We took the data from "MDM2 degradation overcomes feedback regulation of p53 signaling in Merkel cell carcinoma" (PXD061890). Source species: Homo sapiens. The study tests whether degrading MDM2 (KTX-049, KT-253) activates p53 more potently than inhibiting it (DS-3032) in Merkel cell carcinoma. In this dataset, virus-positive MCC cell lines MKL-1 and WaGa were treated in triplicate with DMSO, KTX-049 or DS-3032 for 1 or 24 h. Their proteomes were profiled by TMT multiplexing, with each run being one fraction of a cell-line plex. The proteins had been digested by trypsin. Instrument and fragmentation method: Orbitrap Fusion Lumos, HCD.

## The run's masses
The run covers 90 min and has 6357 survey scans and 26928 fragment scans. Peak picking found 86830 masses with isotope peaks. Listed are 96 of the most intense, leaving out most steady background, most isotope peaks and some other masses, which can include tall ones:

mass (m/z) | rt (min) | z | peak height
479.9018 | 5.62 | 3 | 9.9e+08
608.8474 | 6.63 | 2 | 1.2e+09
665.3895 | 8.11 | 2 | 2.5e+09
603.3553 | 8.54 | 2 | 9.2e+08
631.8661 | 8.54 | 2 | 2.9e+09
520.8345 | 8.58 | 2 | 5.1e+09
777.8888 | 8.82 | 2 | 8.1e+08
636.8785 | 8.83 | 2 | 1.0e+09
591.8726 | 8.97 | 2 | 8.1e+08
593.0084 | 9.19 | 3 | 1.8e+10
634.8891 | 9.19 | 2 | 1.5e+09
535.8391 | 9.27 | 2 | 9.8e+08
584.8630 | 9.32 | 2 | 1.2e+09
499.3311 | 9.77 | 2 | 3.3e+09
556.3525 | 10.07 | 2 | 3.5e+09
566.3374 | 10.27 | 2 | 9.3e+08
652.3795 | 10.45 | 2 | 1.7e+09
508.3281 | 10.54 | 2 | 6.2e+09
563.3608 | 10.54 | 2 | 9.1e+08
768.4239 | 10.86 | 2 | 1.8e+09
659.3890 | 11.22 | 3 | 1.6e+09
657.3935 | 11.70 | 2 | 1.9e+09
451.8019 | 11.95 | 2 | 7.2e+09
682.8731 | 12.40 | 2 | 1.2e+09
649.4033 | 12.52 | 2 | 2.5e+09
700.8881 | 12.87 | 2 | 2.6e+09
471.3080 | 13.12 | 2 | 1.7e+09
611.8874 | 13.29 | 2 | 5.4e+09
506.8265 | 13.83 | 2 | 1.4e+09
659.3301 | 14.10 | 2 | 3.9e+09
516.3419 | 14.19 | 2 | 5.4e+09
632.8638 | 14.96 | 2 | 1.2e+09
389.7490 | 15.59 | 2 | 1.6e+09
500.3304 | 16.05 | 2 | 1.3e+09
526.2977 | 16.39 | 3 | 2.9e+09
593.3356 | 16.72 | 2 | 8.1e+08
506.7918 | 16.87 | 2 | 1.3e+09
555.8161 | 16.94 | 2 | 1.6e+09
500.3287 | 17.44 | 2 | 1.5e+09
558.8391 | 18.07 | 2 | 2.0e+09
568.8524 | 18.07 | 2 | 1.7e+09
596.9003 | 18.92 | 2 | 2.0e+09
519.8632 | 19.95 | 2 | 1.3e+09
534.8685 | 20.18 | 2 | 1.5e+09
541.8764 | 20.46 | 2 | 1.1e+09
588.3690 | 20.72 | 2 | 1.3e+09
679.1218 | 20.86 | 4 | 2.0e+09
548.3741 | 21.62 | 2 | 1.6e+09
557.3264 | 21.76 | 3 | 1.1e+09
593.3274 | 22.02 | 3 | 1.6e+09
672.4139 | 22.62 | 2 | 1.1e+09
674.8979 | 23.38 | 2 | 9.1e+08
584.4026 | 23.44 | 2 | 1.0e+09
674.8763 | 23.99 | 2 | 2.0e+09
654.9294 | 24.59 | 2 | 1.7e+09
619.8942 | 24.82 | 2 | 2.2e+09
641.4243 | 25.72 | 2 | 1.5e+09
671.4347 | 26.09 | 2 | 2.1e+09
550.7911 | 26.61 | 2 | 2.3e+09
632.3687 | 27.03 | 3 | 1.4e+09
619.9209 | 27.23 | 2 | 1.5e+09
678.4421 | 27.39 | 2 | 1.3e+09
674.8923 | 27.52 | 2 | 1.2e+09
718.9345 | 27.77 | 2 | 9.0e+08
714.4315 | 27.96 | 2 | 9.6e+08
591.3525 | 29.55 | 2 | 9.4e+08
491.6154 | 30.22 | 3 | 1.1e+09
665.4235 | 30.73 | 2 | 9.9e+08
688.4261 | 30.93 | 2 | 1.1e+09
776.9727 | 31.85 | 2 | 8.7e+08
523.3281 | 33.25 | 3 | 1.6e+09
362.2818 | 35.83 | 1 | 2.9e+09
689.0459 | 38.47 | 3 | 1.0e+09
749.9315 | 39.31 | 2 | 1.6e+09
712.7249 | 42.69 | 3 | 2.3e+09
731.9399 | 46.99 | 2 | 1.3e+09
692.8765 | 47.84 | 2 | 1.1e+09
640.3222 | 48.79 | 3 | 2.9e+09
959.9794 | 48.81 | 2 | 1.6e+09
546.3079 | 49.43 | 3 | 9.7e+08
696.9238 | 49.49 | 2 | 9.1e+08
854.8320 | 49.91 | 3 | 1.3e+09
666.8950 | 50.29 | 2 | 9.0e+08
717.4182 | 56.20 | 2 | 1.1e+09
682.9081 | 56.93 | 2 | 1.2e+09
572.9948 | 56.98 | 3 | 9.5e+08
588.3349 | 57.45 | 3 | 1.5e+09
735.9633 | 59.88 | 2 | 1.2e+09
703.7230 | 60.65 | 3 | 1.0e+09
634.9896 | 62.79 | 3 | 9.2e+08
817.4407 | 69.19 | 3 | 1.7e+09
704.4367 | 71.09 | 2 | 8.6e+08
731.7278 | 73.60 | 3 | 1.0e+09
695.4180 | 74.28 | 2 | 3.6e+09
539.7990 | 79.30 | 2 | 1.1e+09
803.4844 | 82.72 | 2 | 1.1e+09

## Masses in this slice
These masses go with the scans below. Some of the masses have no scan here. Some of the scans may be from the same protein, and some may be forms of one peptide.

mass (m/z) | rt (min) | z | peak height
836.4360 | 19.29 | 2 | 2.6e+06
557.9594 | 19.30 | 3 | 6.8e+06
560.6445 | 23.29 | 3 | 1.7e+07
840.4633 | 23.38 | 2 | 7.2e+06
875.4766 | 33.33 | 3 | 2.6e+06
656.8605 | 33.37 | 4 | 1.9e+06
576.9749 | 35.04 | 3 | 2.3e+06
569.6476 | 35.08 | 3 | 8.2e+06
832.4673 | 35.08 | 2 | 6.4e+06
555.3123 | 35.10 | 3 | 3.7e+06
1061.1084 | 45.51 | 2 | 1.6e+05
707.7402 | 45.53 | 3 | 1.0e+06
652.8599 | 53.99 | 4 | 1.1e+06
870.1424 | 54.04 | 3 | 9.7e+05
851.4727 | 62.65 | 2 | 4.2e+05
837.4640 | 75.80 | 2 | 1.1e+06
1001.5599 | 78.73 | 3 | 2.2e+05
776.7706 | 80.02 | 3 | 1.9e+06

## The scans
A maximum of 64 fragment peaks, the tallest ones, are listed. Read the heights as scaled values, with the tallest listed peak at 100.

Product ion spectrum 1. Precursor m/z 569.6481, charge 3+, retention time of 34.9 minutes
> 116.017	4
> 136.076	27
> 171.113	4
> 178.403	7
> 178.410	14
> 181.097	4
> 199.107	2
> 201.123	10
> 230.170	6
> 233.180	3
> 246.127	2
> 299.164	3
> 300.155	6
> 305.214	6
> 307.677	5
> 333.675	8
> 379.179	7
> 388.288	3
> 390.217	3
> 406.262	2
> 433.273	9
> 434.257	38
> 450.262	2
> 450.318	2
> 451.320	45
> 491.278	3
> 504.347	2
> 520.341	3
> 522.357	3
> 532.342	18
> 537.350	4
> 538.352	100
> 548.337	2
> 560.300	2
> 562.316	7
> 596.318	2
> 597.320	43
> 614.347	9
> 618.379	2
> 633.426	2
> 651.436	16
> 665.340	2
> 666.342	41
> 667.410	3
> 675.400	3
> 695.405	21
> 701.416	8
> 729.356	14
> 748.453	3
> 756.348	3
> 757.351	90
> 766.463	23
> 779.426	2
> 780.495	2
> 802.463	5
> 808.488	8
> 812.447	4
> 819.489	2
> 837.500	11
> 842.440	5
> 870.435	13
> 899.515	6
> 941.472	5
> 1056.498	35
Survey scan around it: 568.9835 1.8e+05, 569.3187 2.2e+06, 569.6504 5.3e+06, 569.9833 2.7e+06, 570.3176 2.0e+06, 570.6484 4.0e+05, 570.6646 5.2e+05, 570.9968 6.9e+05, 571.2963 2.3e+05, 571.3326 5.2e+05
Call: (+304.21)-EYC(+57.02)IADLSK(+304.21) (confidence 99%)
From: Protein FRA10AC1 (FRA10AC1, Q70Z53)
Labelled peaks:
136.08: imm(Y)
201.12: internal-LS
300.16: internal-IAD
305.21: cleaved tag
406.26: a1
434.26: b1
451.32: y1
520.34: y2-H2O
538.35: y2
597.32: b2
633.43: y3-H2O
651.44: y3
729.36: a3
748.45: y4-H2O
757.35: b3
766.46: y4
819.49: y5-H2O
837.50: y5
842.44: a4
870.44: b4
941.47: b5
1056.50: b6

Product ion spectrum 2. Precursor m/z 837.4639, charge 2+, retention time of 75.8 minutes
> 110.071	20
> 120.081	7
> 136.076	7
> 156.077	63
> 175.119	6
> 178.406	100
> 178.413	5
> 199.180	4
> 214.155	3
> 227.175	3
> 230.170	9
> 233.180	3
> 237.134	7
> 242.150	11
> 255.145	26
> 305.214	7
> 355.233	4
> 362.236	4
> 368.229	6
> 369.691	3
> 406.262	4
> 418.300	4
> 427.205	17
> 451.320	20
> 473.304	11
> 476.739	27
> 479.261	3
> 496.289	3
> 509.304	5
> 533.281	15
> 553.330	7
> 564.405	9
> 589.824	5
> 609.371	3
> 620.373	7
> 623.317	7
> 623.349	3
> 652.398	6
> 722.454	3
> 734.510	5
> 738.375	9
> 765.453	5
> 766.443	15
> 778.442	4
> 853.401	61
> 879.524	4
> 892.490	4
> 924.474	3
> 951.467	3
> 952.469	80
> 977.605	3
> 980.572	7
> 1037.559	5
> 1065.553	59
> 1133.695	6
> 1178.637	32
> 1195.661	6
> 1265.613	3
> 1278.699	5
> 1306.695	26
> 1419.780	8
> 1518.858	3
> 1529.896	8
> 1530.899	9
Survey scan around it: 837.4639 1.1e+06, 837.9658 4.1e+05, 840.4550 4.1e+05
Call: (+304.21)-GFNDDVLLQIVH (confidence 99%)
From: Large ribosomal subunit protein mL65 (MRPS30, Q9NP92)
Labelled peaks:
110.07: imm(H)
120.08: imm(F)
156.08: y1
199.18: internal-LL-CO
214.16: internal-LQ-CO
227.18: internal-LL
237.13: y2-H2O
242.15: internal-LQ
255.15: y2
305.21: cleaved tag
355.23: internal-LLQ
362.24: b1
368.23: y3
479.26: y4-NH3
496.29: y4
509.30: b2
609.37: y5
623.35: b3
722.45: y6
738.38: b4
853.40: b5
924.47: a6
952.47: b6
1037.56: a7
1065.55: b7
1178.64: b8
1278.70: a9
1306.70: b9
1419.78: b10
1518.86: b11

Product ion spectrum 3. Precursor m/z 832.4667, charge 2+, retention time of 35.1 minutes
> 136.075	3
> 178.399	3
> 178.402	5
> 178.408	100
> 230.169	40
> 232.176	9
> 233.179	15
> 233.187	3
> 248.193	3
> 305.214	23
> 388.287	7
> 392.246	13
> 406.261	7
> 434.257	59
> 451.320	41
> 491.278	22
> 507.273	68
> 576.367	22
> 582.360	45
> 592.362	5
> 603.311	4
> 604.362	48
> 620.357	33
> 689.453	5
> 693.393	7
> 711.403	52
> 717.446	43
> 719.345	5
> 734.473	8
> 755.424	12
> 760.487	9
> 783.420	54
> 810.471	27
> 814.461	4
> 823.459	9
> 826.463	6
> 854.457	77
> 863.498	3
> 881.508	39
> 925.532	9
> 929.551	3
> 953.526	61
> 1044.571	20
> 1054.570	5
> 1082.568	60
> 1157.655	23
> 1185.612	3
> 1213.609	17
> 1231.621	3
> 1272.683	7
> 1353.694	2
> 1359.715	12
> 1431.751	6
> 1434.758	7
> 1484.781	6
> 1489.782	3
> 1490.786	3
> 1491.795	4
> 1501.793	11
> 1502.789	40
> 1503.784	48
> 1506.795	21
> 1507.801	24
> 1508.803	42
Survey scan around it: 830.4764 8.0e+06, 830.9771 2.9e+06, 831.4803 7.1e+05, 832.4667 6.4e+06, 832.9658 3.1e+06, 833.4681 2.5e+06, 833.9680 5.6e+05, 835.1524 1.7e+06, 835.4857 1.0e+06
Call: (+304.21)-SDLYAVEMK(+304.21) (confidence 99%)
From: Omega-amidase NIT2 (NIT2, Q9NQR4)
Labelled peaks:
136.08: imm(Y)
305.21: cleaved tag
392.25: b1
451.32: y1
507.27: b2
582.36: y2
592.36: a3
620.36: b3
693.39: y3-H2O
711.40: y3
755.42: a4
783.42: b4
810.47: y4
823.46: prec-H2O^2
826.46: a5
854.46: b5
863.50: y5-H2O
881.51: y5
925.53: a6
953.53: b6
1044.57: y6
1054.57: a7
1082.57: b7
1157.66: y7
1185.61: a8
1213.61: b8
1272.68: y8

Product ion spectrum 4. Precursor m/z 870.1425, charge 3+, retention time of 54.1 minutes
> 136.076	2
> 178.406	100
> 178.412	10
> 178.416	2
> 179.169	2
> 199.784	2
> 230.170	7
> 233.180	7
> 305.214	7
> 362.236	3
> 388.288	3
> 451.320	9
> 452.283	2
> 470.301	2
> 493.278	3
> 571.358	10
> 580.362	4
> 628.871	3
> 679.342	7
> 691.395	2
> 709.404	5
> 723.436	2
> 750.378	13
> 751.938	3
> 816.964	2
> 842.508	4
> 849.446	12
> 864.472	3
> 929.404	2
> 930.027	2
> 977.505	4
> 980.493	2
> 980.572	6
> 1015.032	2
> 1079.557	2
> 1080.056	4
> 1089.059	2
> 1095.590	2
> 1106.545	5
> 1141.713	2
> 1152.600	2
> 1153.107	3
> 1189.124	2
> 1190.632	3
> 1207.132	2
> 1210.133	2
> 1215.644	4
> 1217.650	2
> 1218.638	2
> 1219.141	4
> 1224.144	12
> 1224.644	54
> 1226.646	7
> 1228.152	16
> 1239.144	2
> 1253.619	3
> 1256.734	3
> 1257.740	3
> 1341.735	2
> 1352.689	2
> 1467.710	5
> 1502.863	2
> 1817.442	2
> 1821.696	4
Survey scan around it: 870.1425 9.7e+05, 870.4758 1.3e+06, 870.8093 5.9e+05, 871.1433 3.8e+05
Call: (+304.21)-GMGEAVQEFVDK(+304.21)EEK(+304.21) (confidence 99%)
From: Double-strand break repair protein MRE11 (MRE11, P49959)
Labelled peaks:
305.21: cleaved tag
362.24: b1
451.32: y1
493.28: b2
571.36: y4^2
580.36: y2
628.87: y5^2
679.34: b4
691.40: y3-H2O
709.40: y3
750.38: b5
751.94: y7^2
849.45: b6
864.47: prec-NH3^3
930.03: y10^2
977.51: b7
1015.03: b13^2
1079.56: b14^2
1080.06: b14^2 M+1
1106.55: b8
1141.71: y4
1253.62: b9
1256.73: y5
1257.74: y5 M+1
1352.69: b10
1467.71: b11
1502.86: y7

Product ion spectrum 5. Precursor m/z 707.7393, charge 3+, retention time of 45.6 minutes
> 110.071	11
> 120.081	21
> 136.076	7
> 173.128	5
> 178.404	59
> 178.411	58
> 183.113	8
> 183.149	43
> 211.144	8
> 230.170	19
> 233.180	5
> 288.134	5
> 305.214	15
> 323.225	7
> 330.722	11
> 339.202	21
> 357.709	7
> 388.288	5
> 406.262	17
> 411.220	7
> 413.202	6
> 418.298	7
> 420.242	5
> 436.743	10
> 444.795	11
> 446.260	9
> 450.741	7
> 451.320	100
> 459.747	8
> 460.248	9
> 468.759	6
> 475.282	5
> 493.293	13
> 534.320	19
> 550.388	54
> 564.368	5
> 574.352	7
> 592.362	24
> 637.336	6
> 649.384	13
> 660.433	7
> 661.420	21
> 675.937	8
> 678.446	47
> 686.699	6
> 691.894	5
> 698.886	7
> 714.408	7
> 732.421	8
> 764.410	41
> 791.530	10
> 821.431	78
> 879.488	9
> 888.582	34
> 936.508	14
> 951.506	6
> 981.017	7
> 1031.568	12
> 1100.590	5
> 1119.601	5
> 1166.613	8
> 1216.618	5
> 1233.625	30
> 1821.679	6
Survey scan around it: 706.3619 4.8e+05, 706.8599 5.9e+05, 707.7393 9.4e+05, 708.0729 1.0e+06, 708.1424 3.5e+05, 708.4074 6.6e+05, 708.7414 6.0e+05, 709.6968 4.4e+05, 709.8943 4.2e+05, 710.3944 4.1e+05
Call: (+304.21)-TSVGDGPLSDPIQVK(+304.21) (confidence 99%)
From: Receptor-type tyrosine-protein phosphatase S (PTPRS, Q13332)
Labelled peaks:
183.15: internal-PL-CO
211.14: internal-PL
305.21: cleaved tag
339.20: internal-PIQ
406.26: b1
413.20: internal-PLSD
444.80: y5^2
451.32: y1
475.28: b2-H2O
493.29: b2
550.39: y2
564.37: a3
574.35: b3-H2O
592.36: b3
649.38: b4
660.43: y3-H2O
661.42: y3-NH3
678.45: y3
764.41: b5
791.53: y4
821.43: b6
888.58: y5
1031.57: b8
1100.59: b9-H2O
1233.63: b10

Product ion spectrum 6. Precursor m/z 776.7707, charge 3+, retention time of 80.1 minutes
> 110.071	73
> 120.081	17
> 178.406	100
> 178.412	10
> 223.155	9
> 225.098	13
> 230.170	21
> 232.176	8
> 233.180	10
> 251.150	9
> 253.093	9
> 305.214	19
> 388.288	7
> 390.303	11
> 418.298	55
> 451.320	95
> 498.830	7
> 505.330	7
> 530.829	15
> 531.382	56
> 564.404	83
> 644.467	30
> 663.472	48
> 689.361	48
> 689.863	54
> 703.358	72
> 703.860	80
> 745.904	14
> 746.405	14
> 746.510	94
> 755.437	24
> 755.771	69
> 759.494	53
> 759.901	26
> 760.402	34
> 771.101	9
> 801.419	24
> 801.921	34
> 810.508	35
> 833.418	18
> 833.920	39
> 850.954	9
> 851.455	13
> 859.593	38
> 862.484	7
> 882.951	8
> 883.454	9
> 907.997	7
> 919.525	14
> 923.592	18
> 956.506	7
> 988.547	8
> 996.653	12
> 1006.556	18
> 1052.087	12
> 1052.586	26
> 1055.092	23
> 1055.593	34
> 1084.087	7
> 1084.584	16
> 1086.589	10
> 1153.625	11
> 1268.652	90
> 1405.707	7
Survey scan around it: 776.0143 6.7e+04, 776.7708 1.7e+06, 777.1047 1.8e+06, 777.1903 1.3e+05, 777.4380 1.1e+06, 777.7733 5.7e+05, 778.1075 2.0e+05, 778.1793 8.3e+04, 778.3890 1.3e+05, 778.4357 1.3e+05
Call: (+304.21)-LIIDC(+57.02)SFDHLM(+15.99)VLK(+304.21) (confidence 99%)
From: tRNA methyltransferase 10 homolog A (TRMT10A, Q8TBZ6)
Labelled peaks:
110.07: imm(H)
120.08: imm(F)
223.16: internal-HL-CO
225.10: internal-DH-CO
251.15: internal-HL
253.09: internal-DH
305.21: cleaved tag
390.30: a1
418.30: b1
451.32: y1
498.83: y6-CH4SO^2
530.83: y6^2
531.38: b2
564.40: y2
644.47: b3
663.47: y3
703.36: b9^2
703.86: b9^2 M+1
746.51: y4-CH4SO
755.44: prec-CH4SO^3
759.49: b4
759.90: b10^2
760.40: b10^2 M+1
771.10: prec-NH3^3
810.51: y4
833.42: b11^2
833.92: y11-H2O^2
859.59: y5-CH4SO
882.95: b12^2
883.45: b12^2 M+1
919.53: b5
923.59: y5
988.55: b6-H2O
996.65: y6-CH4SO
1006.56: b6
1153.63: b7
1268.65: b8
1405.71: b9

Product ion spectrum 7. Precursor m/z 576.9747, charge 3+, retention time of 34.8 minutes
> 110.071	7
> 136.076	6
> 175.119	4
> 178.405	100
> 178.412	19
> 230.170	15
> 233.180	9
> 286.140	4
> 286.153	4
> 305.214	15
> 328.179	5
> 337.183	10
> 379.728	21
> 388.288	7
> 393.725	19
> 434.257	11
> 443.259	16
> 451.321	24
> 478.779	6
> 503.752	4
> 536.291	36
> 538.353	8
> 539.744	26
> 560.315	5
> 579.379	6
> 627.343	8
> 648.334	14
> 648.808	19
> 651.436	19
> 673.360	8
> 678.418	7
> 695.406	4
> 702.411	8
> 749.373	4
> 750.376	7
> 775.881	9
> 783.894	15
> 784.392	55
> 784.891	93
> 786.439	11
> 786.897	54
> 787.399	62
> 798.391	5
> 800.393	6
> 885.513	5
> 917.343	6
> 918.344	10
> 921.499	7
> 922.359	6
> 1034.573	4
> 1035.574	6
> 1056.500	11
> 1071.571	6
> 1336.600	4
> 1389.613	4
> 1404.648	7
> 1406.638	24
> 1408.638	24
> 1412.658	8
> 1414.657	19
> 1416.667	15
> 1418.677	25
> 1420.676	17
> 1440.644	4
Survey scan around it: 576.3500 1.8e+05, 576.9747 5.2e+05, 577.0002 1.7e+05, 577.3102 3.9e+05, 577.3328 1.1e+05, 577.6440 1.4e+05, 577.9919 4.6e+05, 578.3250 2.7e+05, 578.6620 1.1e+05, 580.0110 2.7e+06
Call: (+304.21)-EYC(+57.02)IADLSK(+304.21) plus a sodium ion in place of a proton (+21.982 Da), site not determined (confidence 35%)
From: Protein FRA10AC1 (FRA10AC1, Q70Z53), if the peptide is right
Labelled peaks:
136.08: imm(Y)
305.21: cleaved tag
434.26: b1
451.32: y1
538.35: y2
648.33: y8^2
651.44: y3

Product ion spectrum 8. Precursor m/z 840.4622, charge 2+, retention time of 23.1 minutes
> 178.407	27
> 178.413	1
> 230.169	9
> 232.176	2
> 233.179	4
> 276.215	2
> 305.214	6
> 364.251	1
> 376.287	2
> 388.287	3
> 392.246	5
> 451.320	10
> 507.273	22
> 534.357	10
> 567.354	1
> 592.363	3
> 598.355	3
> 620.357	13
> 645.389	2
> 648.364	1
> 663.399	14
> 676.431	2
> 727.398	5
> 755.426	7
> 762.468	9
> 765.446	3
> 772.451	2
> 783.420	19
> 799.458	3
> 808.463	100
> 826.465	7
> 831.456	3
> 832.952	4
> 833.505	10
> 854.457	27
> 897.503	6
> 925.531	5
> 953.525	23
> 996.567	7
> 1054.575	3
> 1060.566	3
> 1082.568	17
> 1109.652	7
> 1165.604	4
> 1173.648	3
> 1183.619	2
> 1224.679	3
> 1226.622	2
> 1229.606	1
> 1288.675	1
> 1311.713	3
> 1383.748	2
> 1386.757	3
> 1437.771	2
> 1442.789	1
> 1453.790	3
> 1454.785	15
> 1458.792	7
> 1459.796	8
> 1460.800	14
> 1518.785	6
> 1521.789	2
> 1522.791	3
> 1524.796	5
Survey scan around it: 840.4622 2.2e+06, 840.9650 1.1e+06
Relative to scan 3, this peptide measures about 15.99 Da heavier. Shared peaks include scan 3's b1, b2, b3, b4, b5, b6, b7 and y1. Shifted by that mass: that scan's b8 to 1229.61, y2 to 598.36, y3 to 727.40, y4 to 826.47, y5 to 897.50.
Call: (+304.21)-SDLYAVEM(+15.99)K(+304.21) (confidence 99%)
From: Omega-amidase NIT2 (NIT2, Q9NQR4)
Labelled peaks:
305.21: cleaved tag
364.25: a1
392.25: b1
451.32: y1
507.27: b2
534.36: y2-CH4SO
592.36: a3
598.36: y2
620.36: b3
663.40: y3-CH4SO
727.40: y3
755.43: a4
762.47: y4-CH4SO
783.42: b4
808.46: y4-H2O
826.47: y4
831.46: prec-H2O^2
833.51: y5-CH4SO
854.46: b5
897.50: y5
925.53: a6
953.53: b6
996.57: y6-CH4SO
1054.58: a7
1060.57: y6
1082.57: b7
1109.65: y7-CH4SO
1165.60: b8-CH4SO
1173.65: y7
1224.68: y8-CH4SO
1229.61: b8
1288.68: y8

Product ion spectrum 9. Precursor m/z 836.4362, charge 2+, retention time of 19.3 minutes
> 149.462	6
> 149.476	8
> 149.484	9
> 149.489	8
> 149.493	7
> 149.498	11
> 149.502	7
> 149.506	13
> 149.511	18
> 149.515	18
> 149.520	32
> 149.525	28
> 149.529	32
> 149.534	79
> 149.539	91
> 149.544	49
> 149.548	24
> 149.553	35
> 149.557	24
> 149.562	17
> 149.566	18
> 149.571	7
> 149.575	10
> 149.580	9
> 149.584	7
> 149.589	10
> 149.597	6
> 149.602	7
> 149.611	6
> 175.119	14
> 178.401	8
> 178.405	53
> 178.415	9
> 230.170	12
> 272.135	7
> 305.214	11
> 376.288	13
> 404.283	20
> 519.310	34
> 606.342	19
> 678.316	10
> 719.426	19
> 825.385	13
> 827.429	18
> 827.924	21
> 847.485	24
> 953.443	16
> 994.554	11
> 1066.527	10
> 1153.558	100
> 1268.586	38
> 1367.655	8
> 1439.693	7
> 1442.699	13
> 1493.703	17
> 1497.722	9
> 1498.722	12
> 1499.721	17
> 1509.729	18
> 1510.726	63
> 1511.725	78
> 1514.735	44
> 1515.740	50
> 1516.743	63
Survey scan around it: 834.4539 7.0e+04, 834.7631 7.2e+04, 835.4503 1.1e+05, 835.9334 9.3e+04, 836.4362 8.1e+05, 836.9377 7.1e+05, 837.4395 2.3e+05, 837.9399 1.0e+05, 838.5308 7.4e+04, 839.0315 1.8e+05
Call: (+304.21)-VDSIQFSNTSNR (confidence 99%)
From: PH-interacting protein (PHIP, Q8WWQ0)
Labelled peaks:
175.12: y1
272.14: y2-NH3
305.21: cleaved tag
376.29: a1
404.28: b1
519.31: b2
606.34: b3
678.32: y6
719.43: b4
825.39: y7
827.43: prec-H2O^2
827.92: prec-NH3^2
847.49: b5
953.44: y8
994.55: b6
1066.53: y9
1153.56: y10
1268.59: y11

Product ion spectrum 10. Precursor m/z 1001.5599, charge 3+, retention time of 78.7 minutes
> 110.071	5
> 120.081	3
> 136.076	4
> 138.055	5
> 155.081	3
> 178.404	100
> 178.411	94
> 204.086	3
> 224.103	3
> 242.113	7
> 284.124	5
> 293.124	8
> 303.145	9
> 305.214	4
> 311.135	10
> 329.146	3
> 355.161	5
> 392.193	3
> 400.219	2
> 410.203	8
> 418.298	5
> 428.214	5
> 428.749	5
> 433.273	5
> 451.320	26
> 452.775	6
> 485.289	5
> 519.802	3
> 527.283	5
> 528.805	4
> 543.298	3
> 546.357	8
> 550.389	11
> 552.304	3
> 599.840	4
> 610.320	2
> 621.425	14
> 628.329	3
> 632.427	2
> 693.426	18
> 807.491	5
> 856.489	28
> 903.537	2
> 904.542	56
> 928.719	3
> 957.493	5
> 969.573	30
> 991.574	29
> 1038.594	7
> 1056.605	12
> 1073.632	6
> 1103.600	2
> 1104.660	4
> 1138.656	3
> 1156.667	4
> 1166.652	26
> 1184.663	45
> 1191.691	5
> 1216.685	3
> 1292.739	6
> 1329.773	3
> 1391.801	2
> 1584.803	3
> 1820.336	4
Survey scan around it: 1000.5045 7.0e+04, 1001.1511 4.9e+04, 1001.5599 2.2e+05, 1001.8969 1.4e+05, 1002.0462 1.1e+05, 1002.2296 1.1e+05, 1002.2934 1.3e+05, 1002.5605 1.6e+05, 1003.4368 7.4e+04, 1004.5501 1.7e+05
Call: (+304.21)-QLFYISQPGSSVVTSLSPGEAVK(+304.21) (confidence 99%)
From: Double-strand break repair protein MRE11 (MRE11, P49959)
Labelled peaks:
120.08: imm(F)
136.08: imm(Y)
155.08: internal-PG
224.10: internal-PGS-H2O
242.11: internal-PGS
284.12: internal-PGE
305.21: cleaved tag
329.15: internal-PGSS
355.16: internal-PGEA
428.21: internal-PGSSV
433.27: b1
451.32: y1
452.78: y6^2
527.28: internal-PGSSVV
546.36: b2
550.39: y2
621.43: y3
693.43: b3
807.49: y5
856.49: b4
904.54: y6
969.57: b5
991.57: y7
1038.59: b6-H2O
1056.61: b6
1104.66: y8
1156.67: a7
1166.65: b7-H2O
1184.66: b7
1191.69: y9
1292.74: y10
1391.80: y11

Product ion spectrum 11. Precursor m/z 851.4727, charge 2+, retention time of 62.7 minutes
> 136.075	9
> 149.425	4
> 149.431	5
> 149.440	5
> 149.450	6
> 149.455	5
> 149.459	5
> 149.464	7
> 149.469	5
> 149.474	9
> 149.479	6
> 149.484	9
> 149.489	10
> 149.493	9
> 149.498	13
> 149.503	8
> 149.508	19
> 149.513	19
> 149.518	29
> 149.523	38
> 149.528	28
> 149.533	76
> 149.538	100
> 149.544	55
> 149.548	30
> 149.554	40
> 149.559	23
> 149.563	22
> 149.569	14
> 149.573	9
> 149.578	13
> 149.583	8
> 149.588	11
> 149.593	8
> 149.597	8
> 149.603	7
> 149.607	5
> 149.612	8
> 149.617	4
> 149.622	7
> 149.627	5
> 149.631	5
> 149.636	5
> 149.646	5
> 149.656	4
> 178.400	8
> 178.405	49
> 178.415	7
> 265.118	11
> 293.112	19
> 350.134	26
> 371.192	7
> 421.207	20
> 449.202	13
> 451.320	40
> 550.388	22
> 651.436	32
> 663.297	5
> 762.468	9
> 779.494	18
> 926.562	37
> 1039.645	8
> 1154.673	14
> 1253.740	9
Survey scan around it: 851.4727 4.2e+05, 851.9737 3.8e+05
Call: YEGVVDIFQTVK(+304.21) (confidence 99%)
From: Receptor-type tyrosine-protein phosphatase S (PTPRS, Q13332) (or a close relative)
Labelled peaks:
136.08: imm(Y)
265.12: a2
293.11: b2
350.13: b3
371.19: internal-GVVD
421.21: a4
449.20: b4
451.32: y1
550.39: y2
651.44: y3
663.30: b6
762.47: y4-NH3
779.49: y4
926.56: y5
1039.65: y6
1154.67: y7
1253.74: y8

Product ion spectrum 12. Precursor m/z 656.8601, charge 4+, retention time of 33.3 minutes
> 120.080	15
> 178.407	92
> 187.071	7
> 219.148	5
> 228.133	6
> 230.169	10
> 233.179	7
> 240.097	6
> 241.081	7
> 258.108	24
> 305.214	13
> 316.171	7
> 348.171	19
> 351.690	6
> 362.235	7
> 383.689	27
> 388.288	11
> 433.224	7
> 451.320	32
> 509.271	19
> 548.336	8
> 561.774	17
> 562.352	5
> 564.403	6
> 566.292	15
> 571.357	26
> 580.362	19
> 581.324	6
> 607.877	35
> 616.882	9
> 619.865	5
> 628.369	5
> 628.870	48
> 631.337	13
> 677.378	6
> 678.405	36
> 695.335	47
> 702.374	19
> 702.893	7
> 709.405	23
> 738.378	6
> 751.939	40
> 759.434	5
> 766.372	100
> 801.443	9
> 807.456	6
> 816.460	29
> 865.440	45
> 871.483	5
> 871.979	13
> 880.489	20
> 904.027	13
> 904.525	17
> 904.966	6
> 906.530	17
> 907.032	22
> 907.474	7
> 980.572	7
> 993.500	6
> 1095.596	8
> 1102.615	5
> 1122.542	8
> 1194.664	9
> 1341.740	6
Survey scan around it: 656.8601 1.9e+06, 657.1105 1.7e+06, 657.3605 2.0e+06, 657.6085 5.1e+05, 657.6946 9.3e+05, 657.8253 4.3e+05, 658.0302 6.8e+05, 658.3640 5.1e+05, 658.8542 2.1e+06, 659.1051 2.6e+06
Against scan 4, this peptide measures about 16.01 Da heavier. Recurring here: that scan's b1, y1, y2, y3, y4^2, y5^2 and y7^2. Shifted by that mass: that scan's b2 to 509.27, b4 to 695.34, b5 to 766.37, b6 to 865.44, b7 to 993.50.
Call: (+304.21)-GM(+15.99)GEAVQEFVDK(+304.21)EEK(+304.21) (confidence 99%)
From: Double-strand break repair protein MRE11 (MRE11, P49959)
Labelled peaks:
120.08: imm(F)
187.07: internal-GE
228.13: internal-VQ
240.10: internal-QE-H2O
258.11: internal-QE
305.21: cleaved tag
362.24: b1
451.32: y1
509.27: b2
548.34: internal-DK(+304.21)
562.35: y2-H2O
566.29: b3
571.36: y4^2
580.36: y2
619.87: y5-H2O^2
628.87: y5^2
631.34: b4-CH4SO
677.38: internal-DK(+304.21)E
678.41: y6^2
695.34: b4
702.37: b5-CH4SO
709.41: y3
738.38: a5
751.94: y7^2
766.37: b5
801.44: b6-CH4SO
807.46: y8-H2O^2
816.46: y8^2
865.44: b6
871.48: y9-H2O^2
871.98: y9-NH3^2
880.49: y9^2
993.50: b7
1122.54: b8

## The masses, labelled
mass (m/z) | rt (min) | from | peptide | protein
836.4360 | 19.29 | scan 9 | (+304.21)-VDSIQFSNTSNR | PHIP
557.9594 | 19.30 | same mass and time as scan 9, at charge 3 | (+304.21)-VDSIQFSNTSNR | PHIP
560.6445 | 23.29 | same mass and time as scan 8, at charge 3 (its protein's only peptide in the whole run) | (+304.21)-SDLYAVEM(+15.99)K(+304.21) | NIT2 (rests on one peptide)
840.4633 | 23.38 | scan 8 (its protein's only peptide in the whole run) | (+304.21)-SDLYAVEM(+15.99)K(+304.21) | NIT2 (rests on one peptide)
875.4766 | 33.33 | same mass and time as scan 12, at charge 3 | (+304.21)-GM(+15.99)GEAVQEFVDK(+304.21)EEK(+304.21) | MRE11
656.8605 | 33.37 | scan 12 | (+304.21)-GM(+15.99)GEAVQEFVDK(+304.21)EEK(+304.21) | MRE11
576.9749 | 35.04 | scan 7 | (+304.21)-EYC(+57.02)IADLSK(+304.21) with a sodium ion in place of a proton (+21.982 Da) (unlocalised) (only a guess) | FRA10AC1, if the peptide is right
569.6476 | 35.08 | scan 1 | (+304.21)-EYC(+57.02)IADLSK(+304.21) | FRA10AC1
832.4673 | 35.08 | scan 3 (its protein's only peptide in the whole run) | (+304.21)-SDLYAVEMK(+304.21) | NIT2 (rests on one peptide)
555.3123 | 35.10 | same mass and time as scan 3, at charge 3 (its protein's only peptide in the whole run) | (+304.21)-SDLYAVEMK(+304.21) | NIT2 (rests on one peptide)
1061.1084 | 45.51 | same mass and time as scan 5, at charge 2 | (+304.21)-TSVGDGPLSDPIQVK(+304.21) | PTPRS
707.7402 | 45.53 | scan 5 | (+304.21)-TSVGDGPLSDPIQVK(+304.21) | PTPRS
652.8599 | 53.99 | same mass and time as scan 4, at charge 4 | (+304.21)-GMGEAVQEFVDK(+304.21)EEK(+304.21) | MRE11
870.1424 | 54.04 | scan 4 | (+304.21)-GMGEAVQEFVDK(+304.21)EEK(+304.21) | MRE11
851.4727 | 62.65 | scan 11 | YEGVVDIFQTVK(+304.21) | PTPRS (or a close relative)
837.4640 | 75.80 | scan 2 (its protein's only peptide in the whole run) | (+304.21)-GFNDDVLLQIVH | MRPS30 (rests on one peptide)
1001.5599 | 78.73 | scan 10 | (+304.21)-QLFYISQPGSSVVTSLSPGEAVK(+304.21) | MRE11
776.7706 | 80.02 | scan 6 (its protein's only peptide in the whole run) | (+304.21)-LIIDC(+57.02)SFDHLM(+15.99)VLK(+304.21) | TRMT10A (rests on one peptide)

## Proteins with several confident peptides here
- Scans 4, 10 and 12: 2 peptides of Double-strand break repair protein MRE11 (MRE11, P49959). These scans cover residues 259-281 and 453-467 of its 708 residues.
- Scans 5 and 11: 2 peptides of Receptor-type tyrosine-protein phosphatase S (PTPRS, Q13332). These scans cover residues 505-519 and 1902-1913 of its 1948 residues. 1 of the peptides could also come from a close relative.